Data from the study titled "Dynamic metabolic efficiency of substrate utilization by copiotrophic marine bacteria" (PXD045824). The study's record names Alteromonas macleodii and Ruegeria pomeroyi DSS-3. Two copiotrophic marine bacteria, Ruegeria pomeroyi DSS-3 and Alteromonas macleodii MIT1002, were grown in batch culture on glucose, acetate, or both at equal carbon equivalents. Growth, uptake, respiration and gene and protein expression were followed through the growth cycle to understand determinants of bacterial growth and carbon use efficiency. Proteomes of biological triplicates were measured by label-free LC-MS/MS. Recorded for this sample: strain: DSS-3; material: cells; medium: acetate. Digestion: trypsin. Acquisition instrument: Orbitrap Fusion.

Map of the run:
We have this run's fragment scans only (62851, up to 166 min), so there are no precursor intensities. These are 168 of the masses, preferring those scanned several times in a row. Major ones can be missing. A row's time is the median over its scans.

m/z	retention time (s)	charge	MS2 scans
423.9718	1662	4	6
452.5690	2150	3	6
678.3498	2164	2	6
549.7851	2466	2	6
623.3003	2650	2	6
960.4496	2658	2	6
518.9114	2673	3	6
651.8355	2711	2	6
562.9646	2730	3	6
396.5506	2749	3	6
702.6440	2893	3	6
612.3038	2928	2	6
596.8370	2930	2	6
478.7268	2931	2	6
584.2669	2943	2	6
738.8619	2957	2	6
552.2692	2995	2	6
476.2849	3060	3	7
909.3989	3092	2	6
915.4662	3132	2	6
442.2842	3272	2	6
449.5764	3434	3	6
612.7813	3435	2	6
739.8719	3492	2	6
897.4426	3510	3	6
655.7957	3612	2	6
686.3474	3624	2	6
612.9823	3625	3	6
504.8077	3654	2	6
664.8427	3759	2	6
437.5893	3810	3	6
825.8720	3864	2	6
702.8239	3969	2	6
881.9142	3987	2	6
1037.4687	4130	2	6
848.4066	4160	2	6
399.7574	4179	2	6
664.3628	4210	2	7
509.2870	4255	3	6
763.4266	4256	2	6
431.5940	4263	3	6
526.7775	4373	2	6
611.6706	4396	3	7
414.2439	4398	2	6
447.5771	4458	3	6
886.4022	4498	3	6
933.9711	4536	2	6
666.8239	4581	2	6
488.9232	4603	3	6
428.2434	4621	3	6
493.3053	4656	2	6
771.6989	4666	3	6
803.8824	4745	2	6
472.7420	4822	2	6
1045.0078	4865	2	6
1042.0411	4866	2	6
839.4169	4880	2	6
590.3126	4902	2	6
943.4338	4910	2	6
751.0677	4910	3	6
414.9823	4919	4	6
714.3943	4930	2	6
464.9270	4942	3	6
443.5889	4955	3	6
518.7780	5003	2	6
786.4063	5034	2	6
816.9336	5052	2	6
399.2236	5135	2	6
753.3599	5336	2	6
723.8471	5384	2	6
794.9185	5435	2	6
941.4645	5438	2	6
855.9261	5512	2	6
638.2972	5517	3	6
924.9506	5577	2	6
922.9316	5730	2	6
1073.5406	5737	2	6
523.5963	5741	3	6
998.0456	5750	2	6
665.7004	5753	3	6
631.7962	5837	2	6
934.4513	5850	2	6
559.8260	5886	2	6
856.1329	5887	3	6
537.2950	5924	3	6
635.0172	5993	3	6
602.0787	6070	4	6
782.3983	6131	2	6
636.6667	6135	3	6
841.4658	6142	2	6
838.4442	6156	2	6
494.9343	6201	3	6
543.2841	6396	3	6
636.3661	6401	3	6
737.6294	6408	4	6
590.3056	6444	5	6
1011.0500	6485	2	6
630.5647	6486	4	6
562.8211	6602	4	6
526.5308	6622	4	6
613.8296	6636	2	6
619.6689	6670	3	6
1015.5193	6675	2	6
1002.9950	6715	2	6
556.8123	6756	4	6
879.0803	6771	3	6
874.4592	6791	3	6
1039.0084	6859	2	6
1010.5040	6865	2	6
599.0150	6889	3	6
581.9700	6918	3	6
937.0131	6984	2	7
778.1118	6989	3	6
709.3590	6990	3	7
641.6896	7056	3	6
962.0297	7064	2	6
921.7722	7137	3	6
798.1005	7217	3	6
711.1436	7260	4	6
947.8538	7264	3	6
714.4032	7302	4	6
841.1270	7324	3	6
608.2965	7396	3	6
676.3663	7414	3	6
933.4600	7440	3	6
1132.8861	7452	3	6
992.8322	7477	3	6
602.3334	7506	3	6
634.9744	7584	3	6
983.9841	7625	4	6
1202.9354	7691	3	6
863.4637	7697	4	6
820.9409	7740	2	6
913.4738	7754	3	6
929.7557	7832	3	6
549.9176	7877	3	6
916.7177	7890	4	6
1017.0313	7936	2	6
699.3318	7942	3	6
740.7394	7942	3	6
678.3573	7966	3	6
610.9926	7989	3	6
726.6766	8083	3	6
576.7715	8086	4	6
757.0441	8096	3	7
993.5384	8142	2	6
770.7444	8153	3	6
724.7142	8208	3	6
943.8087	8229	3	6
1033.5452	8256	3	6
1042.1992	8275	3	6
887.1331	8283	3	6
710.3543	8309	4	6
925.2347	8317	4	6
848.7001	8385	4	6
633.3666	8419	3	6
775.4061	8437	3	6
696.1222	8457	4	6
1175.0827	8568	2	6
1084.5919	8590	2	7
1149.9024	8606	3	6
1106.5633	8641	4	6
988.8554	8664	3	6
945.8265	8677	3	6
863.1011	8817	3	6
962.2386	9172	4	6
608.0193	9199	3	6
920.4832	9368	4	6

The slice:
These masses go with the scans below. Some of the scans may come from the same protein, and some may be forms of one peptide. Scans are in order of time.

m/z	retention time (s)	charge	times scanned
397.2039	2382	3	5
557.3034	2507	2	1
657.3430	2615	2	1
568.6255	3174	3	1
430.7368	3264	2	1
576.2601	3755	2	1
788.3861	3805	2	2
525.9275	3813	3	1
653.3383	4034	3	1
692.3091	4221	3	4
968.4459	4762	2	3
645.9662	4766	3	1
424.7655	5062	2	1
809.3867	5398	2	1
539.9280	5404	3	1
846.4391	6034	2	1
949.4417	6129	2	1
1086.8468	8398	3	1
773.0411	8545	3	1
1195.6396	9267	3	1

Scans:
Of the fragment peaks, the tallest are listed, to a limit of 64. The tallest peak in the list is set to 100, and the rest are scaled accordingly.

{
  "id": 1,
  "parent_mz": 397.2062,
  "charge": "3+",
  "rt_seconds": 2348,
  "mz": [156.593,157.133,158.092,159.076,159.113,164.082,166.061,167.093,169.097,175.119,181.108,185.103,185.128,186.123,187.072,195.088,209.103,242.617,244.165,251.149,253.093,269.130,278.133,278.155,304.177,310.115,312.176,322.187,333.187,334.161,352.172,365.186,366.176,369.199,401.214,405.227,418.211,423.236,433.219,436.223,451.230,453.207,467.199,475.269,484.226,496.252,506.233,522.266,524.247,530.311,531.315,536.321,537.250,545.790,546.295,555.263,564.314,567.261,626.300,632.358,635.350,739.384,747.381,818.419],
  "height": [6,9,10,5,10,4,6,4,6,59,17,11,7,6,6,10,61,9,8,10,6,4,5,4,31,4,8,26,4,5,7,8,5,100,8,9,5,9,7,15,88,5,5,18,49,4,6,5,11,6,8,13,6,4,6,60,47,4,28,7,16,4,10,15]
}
Proposed sequence: HALELAADGHR
Confidence: very high, 99%
Competing matches: none
Source protein: Precorrin-3B C17-methyltransferase (cobJ, Q5LPI1)
Peak labels:
m/z 156.593: y2^2+
m/z 157.133: internal AL-CO
m/z 158.092: y1-NH3
m/z 159.076: internal AD-CO
m/z 167.093: internal GH-CO
m/z 175.119: y1
m/z 181.108: a2
m/z 185.103: y3^2+
m/z 185.128: internal AL
m/z 187.072: internal AD
m/z 195.088: internal GH
m/z 209.103: b2
m/z 242.617: y4^2+
m/z 269.130: y5-H2O^2+
m/z 278.133: y5^2+
m/z 304.177: b3-H2O
m/z 310.115: internal DGH
m/z 312.176: y2
m/z 322.187: b3
m/z 352.172: y3-NH3
m/z 369.199: y3
m/z 423.236: a4
m/z 433.219: b4-H2O
m/z 451.230: b4
m/z 467.199: y4-NH3
m/z 484.226: y4
m/z 536.321: a5
m/z 537.250: y5-H2O
m/z 555.263: y5
m/z 564.314: b5
m/z 626.300: y6
m/z 635.350: b6
m/z 739.384: y7

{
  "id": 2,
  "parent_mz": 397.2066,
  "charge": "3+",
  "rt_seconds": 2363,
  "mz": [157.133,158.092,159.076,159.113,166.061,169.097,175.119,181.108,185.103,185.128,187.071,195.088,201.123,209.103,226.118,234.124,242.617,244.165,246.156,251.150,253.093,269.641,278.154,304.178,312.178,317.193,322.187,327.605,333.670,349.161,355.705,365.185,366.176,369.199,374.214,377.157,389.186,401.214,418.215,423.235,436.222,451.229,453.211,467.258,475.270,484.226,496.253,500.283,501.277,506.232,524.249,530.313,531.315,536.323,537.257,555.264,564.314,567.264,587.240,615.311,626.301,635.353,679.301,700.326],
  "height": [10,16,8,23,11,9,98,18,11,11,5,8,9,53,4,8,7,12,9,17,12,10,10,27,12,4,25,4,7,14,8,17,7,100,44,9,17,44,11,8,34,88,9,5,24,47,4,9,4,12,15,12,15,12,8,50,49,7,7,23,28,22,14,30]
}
The same precursor as scan 1 and at about the same time. Recurring here: scan 1's y1, y2, y3, y3^2+, y4, y4^2+, y5 and y6.
Proposed sequence: HALELAADGHR
Confidence: very high, 99%
Competing matches: none
Source protein: Precorrin-3B C17-methyltransferase (cobJ, Q5LPI1)
Peak labels:
m/z 157.133: internal AL-CO
m/z 158.092: y1-NH3
m/z 159.076: internal AD-CO
m/z 175.119: y1
m/z 181.108: a2
m/z 185.103: y3^2+
m/z 185.128: internal AL
m/z 187.071: internal AD
m/z 195.088: internal GH
m/z 209.103: b2
m/z 226.118: b4^2+
m/z 242.617: y4^2+
m/z 304.178: b3-H2O
m/z 312.178: y2
m/z 322.187: b3
m/z 369.199: y3
m/z 423.235: a4
m/z 451.229: b4
m/z 484.226: y4
m/z 536.323: a5
m/z 537.257: y5-H2O
m/z 555.264: y5
m/z 564.314: b5
m/z 626.301: y6
m/z 635.353: b6

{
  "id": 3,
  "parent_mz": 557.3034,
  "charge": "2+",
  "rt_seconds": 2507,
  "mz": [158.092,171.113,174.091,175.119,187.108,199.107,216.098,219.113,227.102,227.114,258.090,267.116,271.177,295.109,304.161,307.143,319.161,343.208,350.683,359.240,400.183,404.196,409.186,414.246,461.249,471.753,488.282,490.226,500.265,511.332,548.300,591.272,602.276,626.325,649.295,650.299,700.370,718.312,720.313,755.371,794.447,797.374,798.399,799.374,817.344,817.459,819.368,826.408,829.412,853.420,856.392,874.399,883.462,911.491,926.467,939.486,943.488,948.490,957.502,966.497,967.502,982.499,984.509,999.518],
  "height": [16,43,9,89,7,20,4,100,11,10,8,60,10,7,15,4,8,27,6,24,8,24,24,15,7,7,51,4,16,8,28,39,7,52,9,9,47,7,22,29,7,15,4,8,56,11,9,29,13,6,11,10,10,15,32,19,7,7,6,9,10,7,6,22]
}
Proposed sequence: AVSRPDEALR
Confidence: very high, 99%
Competing matches: none
Source protein: Precorrin-3B C17-methyltransferase (cobJ, Q5LPI1)
Peak labels:
m/z 158.092: y1-NH3
m/z 171.113: b2
m/z 175.119: y1
m/z 187.108: internal VS
m/z 271.177: y2-NH3
m/z 343.208: internal VSR
m/z 350.683: y6^2+
m/z 359.240: y3
m/z 414.246: b4
m/z 461.249: b9-H2O^2+
m/z 488.282: y4
m/z 548.300: parent-H2O^2+
m/z 626.325: b6
m/z 700.370: y6
m/z 755.371: b7
m/z 826.408: b8
m/z 911.491: a9
m/z 926.467: y8-NH3
m/z 939.486: b9
m/z 943.488: y8

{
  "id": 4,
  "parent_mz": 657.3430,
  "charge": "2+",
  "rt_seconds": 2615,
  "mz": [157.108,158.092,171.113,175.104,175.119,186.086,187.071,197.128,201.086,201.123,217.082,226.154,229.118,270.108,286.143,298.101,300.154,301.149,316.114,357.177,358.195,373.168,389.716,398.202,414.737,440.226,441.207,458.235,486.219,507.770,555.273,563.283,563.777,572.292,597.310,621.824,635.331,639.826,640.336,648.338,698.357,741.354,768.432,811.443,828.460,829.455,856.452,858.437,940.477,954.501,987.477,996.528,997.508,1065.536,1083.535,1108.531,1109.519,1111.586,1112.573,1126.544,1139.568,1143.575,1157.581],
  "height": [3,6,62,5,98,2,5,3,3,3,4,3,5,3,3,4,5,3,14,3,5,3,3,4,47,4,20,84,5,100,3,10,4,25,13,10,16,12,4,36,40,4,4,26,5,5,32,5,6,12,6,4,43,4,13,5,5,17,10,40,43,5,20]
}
Proposed sequence: AVEGELTRPGER
Confidence: very high, 99%
Competing matches: none
Source protein: YbaK/prolyl-tRNA synthetase domain protein (SPO3242, Q5LNG3)
Peak labels:
m/z 157.108: y1-H2O
m/z 158.092: y1-NH3
m/z 171.113: b2
m/z 175.119: y1
m/z 187.071: internal EG
m/z 201.123: internal VE-CO
m/z 229.118: internal VE
m/z 298.101: internal EGE-H2O
m/z 300.154: b3
m/z 316.114: internal EGE
m/z 357.177: b4
m/z 358.195: y6^2+
m/z 414.737: y7^2+
m/z 440.226: y4-H2O
m/z 441.207: y4-NH3
m/z 458.235: y4
m/z 486.219: b5
m/z 507.770: y9^2+
m/z 563.283: y10-H2O^2+
m/z 563.777: y10-NH3^2+
m/z 572.292: y10^2+
m/z 597.310: y5-NH3
m/z 621.824: y11^2+
m/z 648.338: parent-H2O^2+
m/z 698.357: y6-NH3
m/z 811.443: y7-NH3
m/z 828.460: y7
m/z 856.452: b8
m/z 940.477: y8-NH3
m/z 996.528: y9-H2O
m/z 997.508: y9-NH3
m/z 1126.544: y10-NH3
m/z 1139.568: b11
m/z 1143.575: y10

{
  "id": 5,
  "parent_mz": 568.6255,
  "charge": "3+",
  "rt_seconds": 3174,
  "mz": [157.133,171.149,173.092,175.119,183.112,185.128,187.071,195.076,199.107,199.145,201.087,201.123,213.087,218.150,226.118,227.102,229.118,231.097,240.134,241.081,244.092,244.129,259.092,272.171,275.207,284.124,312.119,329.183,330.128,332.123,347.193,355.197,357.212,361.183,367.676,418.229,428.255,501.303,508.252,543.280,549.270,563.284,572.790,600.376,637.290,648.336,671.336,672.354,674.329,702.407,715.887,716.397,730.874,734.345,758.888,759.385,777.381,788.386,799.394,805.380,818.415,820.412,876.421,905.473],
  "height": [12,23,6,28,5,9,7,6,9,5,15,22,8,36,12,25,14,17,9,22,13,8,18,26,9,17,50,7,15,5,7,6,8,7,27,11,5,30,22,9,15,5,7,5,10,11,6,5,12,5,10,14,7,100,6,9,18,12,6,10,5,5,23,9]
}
Proposed sequence: KDIADQQKEVMAEAK
Confidence: very high, 99%
Competing matches: none
Source protein: GapR-like DNA-binding domain-containing protein (SPO1033, Q5LUM0)
Peak labels:
m/z 201.123: y2-NH3
m/z 218.150: y2
m/z 226.118: b2-H2O
m/z 227.102: b2-NH3
m/z 244.129: b2
m/z 329.183: y3-H2O
m/z 347.193: y3
m/z 357.212: b3
m/z 418.229: y4
m/z 543.280: b5
m/z 549.270: y5
m/z 572.790: y10-NH3^2+
m/z 648.336: y6
m/z 671.336: b6
m/z 674.329: y12^2+
m/z 730.874: y13^2+
m/z 777.381: y7
m/z 788.386: y14^2+
m/z 799.394: b7
m/z 905.473: y8

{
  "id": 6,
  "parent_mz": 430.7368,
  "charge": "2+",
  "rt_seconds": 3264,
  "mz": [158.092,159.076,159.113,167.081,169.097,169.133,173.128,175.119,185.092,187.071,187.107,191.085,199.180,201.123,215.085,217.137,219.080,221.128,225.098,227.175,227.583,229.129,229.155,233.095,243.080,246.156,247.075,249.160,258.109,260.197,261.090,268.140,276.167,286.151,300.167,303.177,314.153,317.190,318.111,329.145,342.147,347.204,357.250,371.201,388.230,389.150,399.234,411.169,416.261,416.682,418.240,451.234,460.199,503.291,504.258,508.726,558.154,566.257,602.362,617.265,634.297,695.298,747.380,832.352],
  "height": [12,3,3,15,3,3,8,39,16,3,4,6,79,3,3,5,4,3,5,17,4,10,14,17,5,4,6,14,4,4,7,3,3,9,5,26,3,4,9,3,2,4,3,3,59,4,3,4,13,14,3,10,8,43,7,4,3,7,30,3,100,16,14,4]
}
Proposed sequence: LIMDAAAR
Confidence: very high, 99%
Competing matches: none
Source protein: YbaK/prolyl-tRNA synthetase domain protein (SPO3242, Q5LNG3)
Peak labels:
m/z 158.092: y1-NH3
m/z 159.076: internal DA-CO
m/z 175.119: y1
m/z 187.071: internal DA
m/z 199.180: a2
m/z 219.080: internal MD-CO
m/z 227.175: b2
m/z 229.129: y2-NH3
m/z 246.156: y2
m/z 247.075: internal MD
m/z 258.109: internal DAA
m/z 300.167: y3-NH3
m/z 317.190: y3
m/z 318.111: internal MDA
m/z 329.145: internal DAAA
m/z 371.201: y4-NH3
m/z 388.230: y4
m/z 389.150: internal MDAA
m/z 617.265: y6-NH3
m/z 634.297: y6
m/z 747.380: y7
Looks chimeric with: EMVSIGAR (2+, m/z 431.73): b2 261.090, y3 303.177, y4 416.261, y5 503.291, y6 602.362

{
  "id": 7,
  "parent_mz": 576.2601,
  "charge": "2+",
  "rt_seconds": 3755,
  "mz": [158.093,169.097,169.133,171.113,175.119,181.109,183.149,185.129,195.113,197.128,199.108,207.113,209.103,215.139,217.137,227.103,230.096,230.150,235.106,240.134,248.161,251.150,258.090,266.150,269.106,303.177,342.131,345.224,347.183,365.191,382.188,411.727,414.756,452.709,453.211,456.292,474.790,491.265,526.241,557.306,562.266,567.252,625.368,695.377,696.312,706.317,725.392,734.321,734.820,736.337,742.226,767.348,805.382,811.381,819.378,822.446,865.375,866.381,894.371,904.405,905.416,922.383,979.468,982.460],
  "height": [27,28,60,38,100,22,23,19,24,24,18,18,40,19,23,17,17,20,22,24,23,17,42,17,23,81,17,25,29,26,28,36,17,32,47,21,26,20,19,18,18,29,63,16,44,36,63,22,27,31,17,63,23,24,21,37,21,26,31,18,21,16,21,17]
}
Proposed sequence: not identified

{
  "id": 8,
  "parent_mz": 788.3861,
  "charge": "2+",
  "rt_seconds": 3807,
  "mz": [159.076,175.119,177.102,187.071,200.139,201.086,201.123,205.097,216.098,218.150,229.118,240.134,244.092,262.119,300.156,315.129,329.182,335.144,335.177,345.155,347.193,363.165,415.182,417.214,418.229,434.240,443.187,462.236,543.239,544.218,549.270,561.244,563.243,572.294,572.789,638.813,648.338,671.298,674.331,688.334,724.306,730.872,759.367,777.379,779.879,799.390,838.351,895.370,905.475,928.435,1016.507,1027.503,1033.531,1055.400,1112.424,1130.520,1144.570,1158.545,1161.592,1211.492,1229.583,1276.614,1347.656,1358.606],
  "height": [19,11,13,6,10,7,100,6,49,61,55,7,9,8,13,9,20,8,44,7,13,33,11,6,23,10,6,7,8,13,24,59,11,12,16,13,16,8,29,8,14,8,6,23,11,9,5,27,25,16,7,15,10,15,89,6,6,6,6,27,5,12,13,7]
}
Against scan 5, the neutral mass is about 128.10 Da lighter. Shared peaks include that scan's y3, y4, y5, y6, y7, y8, y12^2+ and y13^2+. Shifted by that mass: scan 5's b3 to 229.118 (b2 here), b5 to 415.182 (b4 here), b6 to 543.239 (b5 here), b7 to 671.298 (b6 here).
Proposed sequence: DIADQQKEVMAEAK
Confidence: very high, 99%
Competing matches: none
Source protein: GapR-like DNA-binding domain-containing protein (SPO1033, Q5LUM0)
Peak labels:
m/z 187.071: internal AD
m/z 200.139: y2-H2O
m/z 201.086: internal AE
m/z 201.123: a2
m/z 218.150: y2
m/z 229.118: b2
m/z 244.092: internal DQ
m/z 300.156: b3
m/z 315.129: internal ADQ
m/z 329.182: y3-H2O
m/z 347.193: y3
m/z 415.182: b4
m/z 418.229: y4
m/z 443.187: internal ADQQ
m/z 543.239: b5
m/z 549.270: y5
m/z 572.294: y10-H2O^2+
m/z 572.789: y10-NH3^2+
m/z 638.813: y11^2+
m/z 648.338: y6
m/z 671.298: b6
m/z 674.331: y12^2+
m/z 730.872: y13^2+
m/z 759.367: y7-H2O
m/z 777.379: y7
m/z 779.879: parent-NH3^2+
m/z 799.390: b7
m/z 905.475: y8
m/z 928.435: b8
m/z 1016.507: y9-NH3
m/z 1027.503: b9
m/z 1033.531: y9
m/z 1144.570: y10-NH3
m/z 1158.545: b10
m/z 1161.592: y10
m/z 1229.583: b11
m/z 1276.614: y11
m/z 1347.656: y12
Looks chimeric with: TGGFVGC[Carbamidomethyl]GNYPEC[Carbamidomethyl]R (2+, m/z 787.33): b2 159.076, y1 175.119, b3 216.098, b4 363.165, b5 462.236, y4 561.244, y5 724.306, y6 838.351, y7 895.370, y8 1055.400, y9 1112.424, y10 1211.492

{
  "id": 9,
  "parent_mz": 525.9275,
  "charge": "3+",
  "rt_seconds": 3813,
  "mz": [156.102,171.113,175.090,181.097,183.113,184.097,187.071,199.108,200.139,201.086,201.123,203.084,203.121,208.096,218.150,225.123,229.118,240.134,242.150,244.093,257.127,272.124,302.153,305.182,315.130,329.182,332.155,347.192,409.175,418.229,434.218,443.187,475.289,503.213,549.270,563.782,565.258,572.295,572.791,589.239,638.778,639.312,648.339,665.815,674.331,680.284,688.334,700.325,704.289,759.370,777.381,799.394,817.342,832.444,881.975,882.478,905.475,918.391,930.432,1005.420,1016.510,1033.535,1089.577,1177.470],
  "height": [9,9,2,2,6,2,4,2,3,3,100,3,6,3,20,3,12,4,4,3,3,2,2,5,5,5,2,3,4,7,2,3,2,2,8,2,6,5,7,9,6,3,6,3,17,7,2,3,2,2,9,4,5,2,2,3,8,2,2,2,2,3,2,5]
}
Same neutral mass as scan 8, in a different charge state and at about the same time. Recurring here: that scan's y3, y4, y5, y6, y7, y8, y9 and y12^2+.
Proposed sequence: DIADQQKEVMAEAK
Confidence: very high, 99%
Competing matches: none
Source protein: GapR-like DNA-binding domain-containing protein (SPO1033, Q5LUM0)
Peak labels:
m/z 175.090: internal MA-CO
m/z 187.071: internal AD
m/z 200.139: y2-H2O
m/z 201.086: internal AE
m/z 201.123: a2
m/z 203.084: internal MA
m/z 218.150: y2
m/z 229.118: b2
m/z 244.093: internal DQ
m/z 272.124: internal AEA
m/z 315.130: internal ADQ
m/z 329.182: y3-H2O
m/z 347.192: y3
m/z 418.229: y4
m/z 443.187: internal ADQQ
m/z 549.270: y5
m/z 572.295: y10-H2O^2+
m/z 572.791: y10-NH3^2+
m/z 648.339: y6
m/z 665.815: y12-NH3^2+
m/z 674.331: y12^2+
m/z 759.370: y7-H2O
m/z 777.381: y7
m/z 799.394: b7
m/z 905.475: y8
m/z 1016.510: y9-NH3
m/z 1033.535: y9
Looks chimeric with: VAMVGDSTHDMMAGR (3+, m/z 526.57): b2 171.113, b3 302.153, y4 434.218, y5 565.258, y6 680.284, y7 817.342, y8 918.391, y9 1005.420, y11 1177.470

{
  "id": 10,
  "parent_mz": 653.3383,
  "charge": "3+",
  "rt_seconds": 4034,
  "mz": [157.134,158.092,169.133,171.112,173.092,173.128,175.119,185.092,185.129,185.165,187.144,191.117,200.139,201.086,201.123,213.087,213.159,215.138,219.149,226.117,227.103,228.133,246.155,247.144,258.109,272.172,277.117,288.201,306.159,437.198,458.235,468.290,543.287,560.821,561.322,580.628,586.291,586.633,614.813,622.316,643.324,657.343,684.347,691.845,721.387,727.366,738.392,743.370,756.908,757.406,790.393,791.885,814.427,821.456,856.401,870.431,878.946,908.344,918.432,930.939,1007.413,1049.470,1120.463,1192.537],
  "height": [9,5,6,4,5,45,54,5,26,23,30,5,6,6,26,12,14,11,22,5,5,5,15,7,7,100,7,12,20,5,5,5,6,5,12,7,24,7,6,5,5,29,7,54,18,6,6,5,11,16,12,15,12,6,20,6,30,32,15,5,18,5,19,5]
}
Proposed sequence: TVEDAKAVEGELTRPGER via the M+1 peak
Confidence: high, 90%
Competing matches: none
Source protein: YbaK/prolyl-tRNA synthetase domain protein (SPO3242, Q5LNG3)
Peak labels:
m/z 158.092: y1-NH3
m/z 173.128: a2
m/z 175.119: y1
m/z 201.123: b2
m/z 458.235: y4
m/z 468.290: internal LTRP
m/z 543.287: y15^3+
m/z 657.343: y12^2+
m/z 721.387: y13^2+
m/z 756.908: y14^2+
m/z 757.406: y14^2+ 13C
m/z 790.393: b15-NH3^2+
m/z 814.427: b8
m/z 870.431: y16-NH3^2+
m/z 878.946: y16^2+

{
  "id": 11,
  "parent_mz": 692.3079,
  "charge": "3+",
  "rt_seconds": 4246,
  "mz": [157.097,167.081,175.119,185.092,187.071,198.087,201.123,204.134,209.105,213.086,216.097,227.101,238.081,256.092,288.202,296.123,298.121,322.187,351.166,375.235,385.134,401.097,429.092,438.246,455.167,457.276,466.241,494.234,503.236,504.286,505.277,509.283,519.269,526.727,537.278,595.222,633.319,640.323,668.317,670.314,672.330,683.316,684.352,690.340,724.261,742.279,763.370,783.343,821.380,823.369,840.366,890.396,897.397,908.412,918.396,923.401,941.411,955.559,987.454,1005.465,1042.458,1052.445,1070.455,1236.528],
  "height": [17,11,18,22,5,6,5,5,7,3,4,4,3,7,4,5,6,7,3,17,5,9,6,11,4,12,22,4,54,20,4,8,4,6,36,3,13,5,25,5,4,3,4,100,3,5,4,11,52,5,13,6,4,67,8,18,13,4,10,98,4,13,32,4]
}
Proposed sequence: none found

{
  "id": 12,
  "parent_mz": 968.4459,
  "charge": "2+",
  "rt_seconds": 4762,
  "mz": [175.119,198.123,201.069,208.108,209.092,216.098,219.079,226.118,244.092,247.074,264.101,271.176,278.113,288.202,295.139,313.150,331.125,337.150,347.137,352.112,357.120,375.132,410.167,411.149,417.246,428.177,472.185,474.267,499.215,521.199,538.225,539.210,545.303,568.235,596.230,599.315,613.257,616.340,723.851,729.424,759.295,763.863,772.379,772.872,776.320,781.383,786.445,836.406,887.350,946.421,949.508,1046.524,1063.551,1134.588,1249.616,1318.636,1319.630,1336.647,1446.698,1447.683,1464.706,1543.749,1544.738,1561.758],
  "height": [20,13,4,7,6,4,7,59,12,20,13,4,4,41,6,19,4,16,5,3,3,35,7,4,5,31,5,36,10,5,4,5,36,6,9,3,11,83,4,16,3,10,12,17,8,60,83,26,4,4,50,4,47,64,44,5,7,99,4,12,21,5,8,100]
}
Proposed sequence: MDQPQSDANYGIAAGELR
Confidence: very high, 99%
Competing matches: none
Source protein: GapR-like DNA-binding domain-containing protein (SPO1033, Q5LUM0)
Peak labels:
m/z 175.119: y1
m/z 198.123: internal QP-CO
m/z 216.098: internal QS
m/z 219.079: a2
m/z 226.118: internal QP
m/z 244.092: internal DQ
m/z 247.074: b2
m/z 271.176: y2-NH3
m/z 278.113: internal NY
m/z 288.202: y2
m/z 295.139: internal PQS-H2O
m/z 313.150: internal PQS
m/z 331.125: internal QSD
m/z 347.137: a3
m/z 357.120: b3-H2O
m/z 375.132: b3
m/z 417.246: y3
m/z 428.177: internal PQSD
m/z 472.185: b4
m/z 474.267: y4
m/z 499.215: internal PQSDA
m/z 545.303: y5
m/z 599.315: y6-NH3
m/z 613.257: internal PQSDAN
m/z 616.340: y6
m/z 723.851: y14-H2O^2+
m/z 729.424: y7
m/z 772.379: y15-H2O^2+
m/z 772.872: y15-NH3^2+
m/z 781.383: y15^2+
m/z 786.445: y8
m/z 836.406: y16-H2O^2+
m/z 949.508: y9
m/z 1046.524: y10-NH3
m/z 1063.551: y10
m/z 1134.588: y11
m/z 1249.616: y12
m/z 1318.636: y13-H2O
m/z 1319.630: y13-NH3
m/z 1336.647: y13
m/z 1446.698: y14-H2O
m/z 1447.683: y14-NH3
m/z 1464.706: y14
m/z 1543.749: y15-H2O
m/z 1544.738: y15-NH3
m/z 1561.758: y15

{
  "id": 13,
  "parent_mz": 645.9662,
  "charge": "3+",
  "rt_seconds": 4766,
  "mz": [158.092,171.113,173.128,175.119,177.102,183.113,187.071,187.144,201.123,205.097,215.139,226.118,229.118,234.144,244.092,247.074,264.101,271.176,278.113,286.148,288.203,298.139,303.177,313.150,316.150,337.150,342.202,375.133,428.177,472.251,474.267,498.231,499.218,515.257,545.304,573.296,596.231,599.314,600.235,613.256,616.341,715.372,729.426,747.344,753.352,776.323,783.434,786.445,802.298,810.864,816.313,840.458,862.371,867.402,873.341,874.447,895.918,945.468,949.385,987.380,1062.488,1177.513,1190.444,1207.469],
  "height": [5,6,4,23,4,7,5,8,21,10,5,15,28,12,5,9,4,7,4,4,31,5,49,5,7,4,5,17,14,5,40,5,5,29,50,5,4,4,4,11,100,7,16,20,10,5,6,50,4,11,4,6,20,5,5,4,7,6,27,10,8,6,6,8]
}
Same neutral mass as scan 12, at another charge and at about the same time. Recurring here: that scan's b3, y1, y2, y4, y5, y6, y7 and y8.
Proposed sequence: MDQPQSDANYGIAAGELR
Confidence: very high, 99%
Competing matches: none
Source protein: GapR-like DNA-binding domain-containing protein (SPO1033, Q5LUM0)
Peak labels:
m/z 158.092: y1-NH3
m/z 171.113: internal GI
m/z 175.119: y1
m/z 187.071: internal DA
m/z 226.118: internal QP
m/z 244.092: internal DQ
m/z 247.074: b2
m/z 271.176: y2-NH3
m/z 278.113: internal NY
m/z 288.203: y2
m/z 313.150: internal PQS
m/z 375.133: b3
m/z 428.177: internal PQSD
m/z 474.267: y4
m/z 545.304: y5
m/z 599.314: y6-NH3
m/z 613.256: internal PQSDAN
m/z 616.341: y6
m/z 729.426: y7
m/z 786.445: y8
m/z 802.298: b7
m/z 873.341: b8
m/z 987.380: b9
m/z 1190.444: b11-NH3
m/z 1207.469: b11
Looks chimeric with: TLIRPPSSQLGPITPAER (3+, m/z 645.03): b2 215.139, y4 472.251, y5 573.296, y7 783.434, y8 840.458

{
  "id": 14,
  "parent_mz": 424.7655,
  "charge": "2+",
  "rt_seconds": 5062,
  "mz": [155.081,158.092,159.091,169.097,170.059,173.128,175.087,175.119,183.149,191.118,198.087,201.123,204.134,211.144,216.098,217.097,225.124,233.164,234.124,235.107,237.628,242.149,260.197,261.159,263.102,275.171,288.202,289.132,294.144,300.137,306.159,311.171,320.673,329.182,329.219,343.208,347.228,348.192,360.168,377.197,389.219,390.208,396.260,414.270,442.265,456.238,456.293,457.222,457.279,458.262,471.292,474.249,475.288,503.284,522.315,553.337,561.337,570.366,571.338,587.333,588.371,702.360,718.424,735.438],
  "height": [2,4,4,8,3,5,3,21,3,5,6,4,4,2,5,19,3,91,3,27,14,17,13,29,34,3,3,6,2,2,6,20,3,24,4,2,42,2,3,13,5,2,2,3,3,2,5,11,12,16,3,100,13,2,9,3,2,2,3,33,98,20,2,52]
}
Proposed sequence: LFLQSLK
Confidence: very high, 99%
Competing matches: none
Source protein: DNA polymerase III subunits gamma and tau (SPO3540, Q5LMM3)
Peak labels:
m/z 173.128: internal SL-CO
m/z 198.087: internal QS-H2O
m/z 201.123: internal SL
m/z 216.098: internal QS
m/z 233.164: a2
m/z 242.149: internal LQ
m/z 260.197: y2
m/z 261.159: b2
m/z 311.171: internal LQS-H2O
m/z 329.182: internal LQS
m/z 329.219: y3-H2O
m/z 347.228: y3
m/z 389.219: internal FLQ
m/z 442.265: internal LQSL
m/z 457.279: y4-H2O
m/z 458.262: y4-NH3
m/z 475.288: y4
m/z 571.338: y5-NH3
m/z 588.371: y5
m/z 735.438: y6
Looks chimeric with: FDLPAMR (2+, m/z 425.22): y1 175.119, b2 263.102, y2 306.159, y3 377.197, y4 474.249, y5 587.333, y6 702.360

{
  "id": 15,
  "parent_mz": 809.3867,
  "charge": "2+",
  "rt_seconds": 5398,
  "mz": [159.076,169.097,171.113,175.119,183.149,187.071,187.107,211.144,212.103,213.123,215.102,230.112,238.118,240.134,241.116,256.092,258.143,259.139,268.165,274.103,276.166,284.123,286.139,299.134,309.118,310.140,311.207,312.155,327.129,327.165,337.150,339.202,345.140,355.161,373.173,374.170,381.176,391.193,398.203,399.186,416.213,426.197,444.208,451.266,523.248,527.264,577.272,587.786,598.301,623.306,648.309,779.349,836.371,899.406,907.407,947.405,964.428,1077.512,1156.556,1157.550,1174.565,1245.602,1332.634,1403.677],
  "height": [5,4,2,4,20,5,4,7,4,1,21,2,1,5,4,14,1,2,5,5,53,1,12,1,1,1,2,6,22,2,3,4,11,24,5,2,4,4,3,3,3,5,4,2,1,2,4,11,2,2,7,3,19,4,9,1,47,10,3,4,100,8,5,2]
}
Proposed sequence: VDASAPIGAGMAWDTR
Confidence: very high, 99%
Competing matches: none
Source protein: DNA polymerase III subunits gamma and tau (SPO3540, Q5LMM3)
Peak labels:
m/z 159.076: internal AS
m/z 169.097: internal AP
m/z 171.113: internal IG
m/z 175.119: y1
m/z 183.149: internal PI-CO
m/z 187.071: internal DA
m/z 187.107: a2
m/z 211.144: internal PI
m/z 212.103: internal ASA-H2O
m/z 215.102: b2
m/z 230.112: internal ASA
m/z 256.092: internal DAS-H2O
m/z 258.143: a3
m/z 259.139: y2-NH3
m/z 268.165: internal PIG
m/z 274.103: internal DAS
m/z 276.166: y2
m/z 286.139: b3
m/z 327.165: internal ASAP
m/z 339.202: internal APIG
m/z 345.140: internal DASA
m/z 355.161: b4-H2O
m/z 373.173: b4
m/z 374.170: y3-NH3
m/z 391.193: y3
m/z 416.213: a5
m/z 426.197: b5-H2O
m/z 444.208: b5
m/z 523.248: b6-H2O
m/z 527.264: internal PIGAGM
m/z 577.272: y4
m/z 587.786: y11^2+
m/z 623.306: y12^2+
m/z 648.309: y5
m/z 779.349: y6
m/z 836.371: y7
m/z 907.407: y8
m/z 947.405: y9-NH3
m/z 964.428: y9
m/z 1077.512: y10
m/z 1156.556: y11-H2O
m/z 1157.550: y11-H2O 13C
m/z 1174.565: y11
m/z 1245.602: y12
m/z 1332.634: y13
m/z 1403.677: y14

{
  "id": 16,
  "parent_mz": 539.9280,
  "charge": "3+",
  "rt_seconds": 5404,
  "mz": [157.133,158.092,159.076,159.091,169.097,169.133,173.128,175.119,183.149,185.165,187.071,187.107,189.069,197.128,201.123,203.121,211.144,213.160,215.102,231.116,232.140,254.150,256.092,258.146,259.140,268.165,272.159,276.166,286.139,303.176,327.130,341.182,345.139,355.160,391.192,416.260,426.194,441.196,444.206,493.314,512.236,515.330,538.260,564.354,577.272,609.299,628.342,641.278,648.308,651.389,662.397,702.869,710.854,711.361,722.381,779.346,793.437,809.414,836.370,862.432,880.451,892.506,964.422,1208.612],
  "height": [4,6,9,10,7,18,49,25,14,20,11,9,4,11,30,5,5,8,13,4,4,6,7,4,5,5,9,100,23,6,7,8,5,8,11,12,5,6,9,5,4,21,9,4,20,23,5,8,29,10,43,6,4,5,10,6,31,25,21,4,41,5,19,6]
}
The same neutral mass as scan 15, at another charge and at about the same time. Recurring here: that scan's y1, y2, y3, y4, y5, y6, y7 and y9.
Proposed sequence: VDASAPIGAGMAWDTR
Confidence: very high, 99%
Competing matches: none
Source protein: DNA polymerase III subunits gamma and tau (SPO3540, Q5LMM3)
Peak labels:
m/z 158.092: y1-NH3
m/z 159.091: imm(W)
m/z 175.119: y1
m/z 187.107: a2
m/z 215.102: b2
m/z 258.146: a3
m/z 259.140: y2-NH3
m/z 268.165: internal PIG
m/z 276.166: y2
m/z 286.139: b3
m/z 345.139: internal DASA
m/z 355.160: b4-H2O
m/z 391.192: y3
m/z 426.194: b5-H2O
m/z 444.206: b5
m/z 577.272: y4
m/z 648.308: y5
m/z 711.361: b8
m/z 779.346: y6
m/z 836.370: y7
m/z 964.422: y9
Looks chimeric with: ADVMFVIQR (2+, m/z 539.79): b2 187.071, y2 303.176, y3 416.260, y4 515.330, y5 662.397, y6 793.437, y7 892.506

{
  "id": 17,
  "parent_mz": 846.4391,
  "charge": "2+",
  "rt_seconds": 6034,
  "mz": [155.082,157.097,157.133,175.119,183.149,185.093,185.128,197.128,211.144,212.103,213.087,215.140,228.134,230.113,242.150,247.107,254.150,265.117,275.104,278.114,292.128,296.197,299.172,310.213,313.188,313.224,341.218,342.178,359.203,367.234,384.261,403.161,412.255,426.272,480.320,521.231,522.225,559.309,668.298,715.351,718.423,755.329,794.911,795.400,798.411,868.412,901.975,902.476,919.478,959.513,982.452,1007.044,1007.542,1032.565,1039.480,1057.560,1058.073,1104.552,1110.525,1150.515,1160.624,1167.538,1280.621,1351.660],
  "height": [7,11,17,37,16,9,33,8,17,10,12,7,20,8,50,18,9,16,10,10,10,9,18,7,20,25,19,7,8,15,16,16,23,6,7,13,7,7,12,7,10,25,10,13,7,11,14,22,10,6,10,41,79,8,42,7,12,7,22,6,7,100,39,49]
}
Proposed sequence: ALGVALGAGNLSFGSSDR
Confidence: very high, 99%
Competing matches: none
Source protein: YbaK/prolyl-tRNA synthetase domain protein (SPO3242, Q5LNG3)
Peak labels:
m/z 157.097: internal GV
m/z 157.133: a2
m/z 175.119: y1
m/z 185.128: b2
m/z 228.134: internal NL
m/z 242.150: b3
m/z 292.128: internal SFG
m/z 299.172: internal LGAG
m/z 313.188: internal ALGA
m/z 313.224: a4
m/z 341.218: b4
m/z 384.261: a5
m/z 412.255: b5
m/z 521.231: y5
m/z 668.298: y6
m/z 755.329: y7
m/z 868.412: y8
m/z 982.452: y9
m/z 1007.542: b12-NH3
m/z 1039.480: y10
m/z 1110.525: y11
m/z 1150.515: y12-NH3
m/z 1167.538: y12
m/z 1280.621: y13
m/z 1351.660: y14

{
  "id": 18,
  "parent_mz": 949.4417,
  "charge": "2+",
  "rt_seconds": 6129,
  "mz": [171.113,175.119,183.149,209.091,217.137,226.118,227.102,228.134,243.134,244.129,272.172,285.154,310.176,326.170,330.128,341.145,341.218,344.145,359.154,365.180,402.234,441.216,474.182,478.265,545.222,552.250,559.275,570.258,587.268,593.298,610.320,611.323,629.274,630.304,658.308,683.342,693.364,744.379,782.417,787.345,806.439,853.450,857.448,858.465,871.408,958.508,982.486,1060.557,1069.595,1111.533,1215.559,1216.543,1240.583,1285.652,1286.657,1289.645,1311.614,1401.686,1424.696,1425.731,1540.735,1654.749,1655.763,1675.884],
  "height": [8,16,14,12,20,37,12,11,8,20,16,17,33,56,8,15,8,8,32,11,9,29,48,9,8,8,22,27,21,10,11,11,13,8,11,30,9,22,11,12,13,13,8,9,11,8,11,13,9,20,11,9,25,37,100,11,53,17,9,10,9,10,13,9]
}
Proposed sequence: DKDDIAEEEAVLEMYK
Confidence: very high, 99%
Competing matches: none
Source protein: GapR-like DNA-binding domain-containing protein (SPO1033, Q5LUM0)
Peak labels:
m/z 226.118: b2-H2O
m/z 227.102: b2-NH3
m/z 243.134: internal LE
m/z 244.129: b2
m/z 310.176: y2
m/z 330.128: internal AEE
m/z 341.145: b3-H2O
m/z 344.145: internal DDI
m/z 359.154: b3
m/z 441.216: y3
m/z 474.182: b4
m/z 552.250: y4-H2O
m/z 559.275: a5
m/z 570.258: y4
m/z 587.268: b5
m/z 630.304: a6
m/z 658.308: b6
m/z 683.342: y5
m/z 782.417: y6
m/z 787.345: b7
m/z 853.450: y7
m/z 982.486: y8
m/z 1111.533: y9
m/z 1240.583: y10
m/z 1311.614: y11
m/z 1424.696: y12
m/z 1654.749: y14
m/z 1655.763: y14 13C
Looks chimeric with: LGNPLDPETTIGPMANVR (2+, m/z 947.99): b2 171.113, y1 175.119, b3 285.154, b6 610.320, y7 744.379, y9 958.508, y12 1285.652

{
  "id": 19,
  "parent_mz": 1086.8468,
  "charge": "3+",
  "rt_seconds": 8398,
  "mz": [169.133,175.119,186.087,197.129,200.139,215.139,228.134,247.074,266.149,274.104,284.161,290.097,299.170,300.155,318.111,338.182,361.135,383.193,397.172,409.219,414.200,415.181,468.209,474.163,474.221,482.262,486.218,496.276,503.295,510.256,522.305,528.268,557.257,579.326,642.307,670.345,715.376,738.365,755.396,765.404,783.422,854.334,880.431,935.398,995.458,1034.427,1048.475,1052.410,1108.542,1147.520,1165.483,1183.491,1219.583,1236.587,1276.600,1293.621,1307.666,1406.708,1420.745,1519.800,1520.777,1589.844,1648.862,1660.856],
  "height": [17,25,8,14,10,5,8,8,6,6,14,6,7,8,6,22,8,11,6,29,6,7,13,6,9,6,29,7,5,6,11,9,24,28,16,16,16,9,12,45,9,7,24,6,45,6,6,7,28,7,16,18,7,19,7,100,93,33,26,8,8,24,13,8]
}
Proposed sequence: MDASSAYQDTLPVSSDALLGQLDDWGLAYR
Confidence: very high, 99%
Competing matches: none
Source protein: YbaK/prolyl-tRNA synthetase domain protein (SPO3242, Q5LNG3)
Peak labels:
m/z 169.133: internal PV-CO
m/z 175.119: y1
m/z 186.087: internal GQ
m/z 197.129: internal PV
m/z 215.139: internal TL
m/z 247.074: b2
m/z 266.149: internal PVS-H2O
m/z 274.104: internal DAS
m/z 284.161: internal PVS
m/z 290.097: internal SSD
m/z 299.170: internal LGQ
m/z 300.155: internal DAL
m/z 318.111: b3
m/z 338.182: y2
m/z 361.135: internal DASS
m/z 409.219: y3
m/z 414.200: internal GQLD
m/z 474.163: b5-H2O
m/z 486.218: internal PVSSD
m/z 522.305: y4
m/z 557.257: internal PVSSDA
m/z 579.326: y5
m/z 765.404: y6
m/z 854.334: b8
m/z 880.431: y7
m/z 995.458: y8
m/z 1108.542: y9
m/z 1165.483: b11-H2O
m/z 1183.491: b11
m/z 1219.583: y10-NH3
m/z 1276.600: y11-NH3
m/z 1293.621: y11
m/z 1406.708: y12
m/z 1519.800: y13

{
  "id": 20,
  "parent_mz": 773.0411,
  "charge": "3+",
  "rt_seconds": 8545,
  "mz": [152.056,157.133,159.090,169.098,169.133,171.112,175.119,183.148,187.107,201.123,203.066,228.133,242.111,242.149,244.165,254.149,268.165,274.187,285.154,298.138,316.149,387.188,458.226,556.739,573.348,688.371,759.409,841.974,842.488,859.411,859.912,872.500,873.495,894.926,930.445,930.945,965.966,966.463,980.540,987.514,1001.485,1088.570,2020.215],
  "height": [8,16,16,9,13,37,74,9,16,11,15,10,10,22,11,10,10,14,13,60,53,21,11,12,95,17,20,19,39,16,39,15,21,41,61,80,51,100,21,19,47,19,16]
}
Proposed sequence: none found

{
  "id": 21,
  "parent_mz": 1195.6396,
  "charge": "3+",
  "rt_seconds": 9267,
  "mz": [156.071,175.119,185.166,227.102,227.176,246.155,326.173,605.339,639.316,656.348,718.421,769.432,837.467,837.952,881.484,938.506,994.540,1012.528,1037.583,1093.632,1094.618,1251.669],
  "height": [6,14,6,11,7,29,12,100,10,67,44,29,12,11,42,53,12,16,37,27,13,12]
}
Proposed sequence: IVGLGPGSEALVTPEVTAVLEEATDVVGYIPYVAR
Confidence: high, 90%
Competing matches: none
Source protein: Precorrin-3B C17-methyltransferase (cobJ, Q5LPI1)
Peak labels:
m/z 175.119: y1
m/z 185.166: a2
m/z 227.102: internal PE
m/z 246.155: y2
m/z 326.173: internal PEV
m/z 605.339: y5
m/z 718.421: y6
m/z 938.506: y8
m/z 1037.583: y9
m/z 1093.632: b12
m/z 1251.669: y11

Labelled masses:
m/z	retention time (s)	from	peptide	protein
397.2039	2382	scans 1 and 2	HALELAADGHR	cobJ
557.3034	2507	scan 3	AVSRPDEALR	cobJ
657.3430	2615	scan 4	AVEGELTRPGER	YbaK/prolyl-tRNA synthetase domain protein (Q5LNG3)
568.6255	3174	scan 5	KDIADQQKEVMAEAK	GapR-like DNA-binding domain-containing protein (Q5LUM0)
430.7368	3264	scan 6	LIMDAAAR	YbaK/prolyl-tRNA synthetase domain protein (Q5LNG3)
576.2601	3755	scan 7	unassigned	-
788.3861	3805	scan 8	DIADQQKEVMAEAK	GapR-like DNA-binding domain-containing protein (Q5LUM0)
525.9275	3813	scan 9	DIADQQKEVMAEAK	GapR-like DNA-binding domain-containing protein (Q5LUM0)
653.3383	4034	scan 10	TVEDAKAVEGELTRPGER via the M+1 peak	YbaK/prolyl-tRNA synthetase domain protein (Q5LNG3)
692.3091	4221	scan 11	unassigned	-
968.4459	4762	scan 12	MDQPQSDANYGIAAGELR	GapR-like DNA-binding domain-containing protein (Q5LUM0)
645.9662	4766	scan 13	MDQPQSDANYGIAAGELR	GapR-like DNA-binding domain-containing protein (Q5LUM0)
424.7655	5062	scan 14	LFLQSLK	DNA polymerase III subunits gamma and tau (Q5LMM3)
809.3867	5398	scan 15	VDASAPIGAGMAWDTR	DNA polymerase III subunits gamma and tau (Q5LMM3)
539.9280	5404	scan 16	VDASAPIGAGMAWDTR	DNA polymerase III subunits gamma and tau (Q5LMM3)
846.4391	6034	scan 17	ALGVALGAGNLSFGSSDR	YbaK/prolyl-tRNA synthetase domain protein (Q5LNG3)
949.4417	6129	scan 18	DKDDIAEEEAVLEMYK	GapR-like DNA-binding domain-containing protein (Q5LUM0)
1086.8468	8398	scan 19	MDASSAYQDTLPVSSDALLGQLDDWGLAYR	YbaK/prolyl-tRNA synthetase domain protein (Q5LNG3)
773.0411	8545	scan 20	unassigned	-
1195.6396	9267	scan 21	IVGLGPGSEALVTPEVTAVLEEATDVVGYIPYVAR	cobJ

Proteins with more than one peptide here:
- Scans 1, 2, 3 and 21: 3 peptides of Precorrin-3B C17-methyltransferase (cobJ, Q5LPI1). These scans cover residues 7-41, 64-74 and 197-206 of its 250 residues.
- Scans 4, 6, 10, 17 and 19: 5 peptides of YbaK/prolyl-tRNA synthetase domain protein (SPO3242, Q5LNG3). These scans cover residues 7-36, 45-62, 93-110 and 137-144 of its 187 residues.
- Scans 5, 8, 9, 12, 13 and 18: 4 peptides of GapR-like DNA-binding domain-containing protein (SPO1033, Q5LUM0). These scans cover residues 1-18, 32-46 and 65-80 of its 86 residues.
- Scans 14, 15 and 16: 2 peptides of DNA polymerase III subunits gamma and tau (SPO3540, Q5LMM3). These scans cover residues 40-55 and 120-126 of its 153 residues.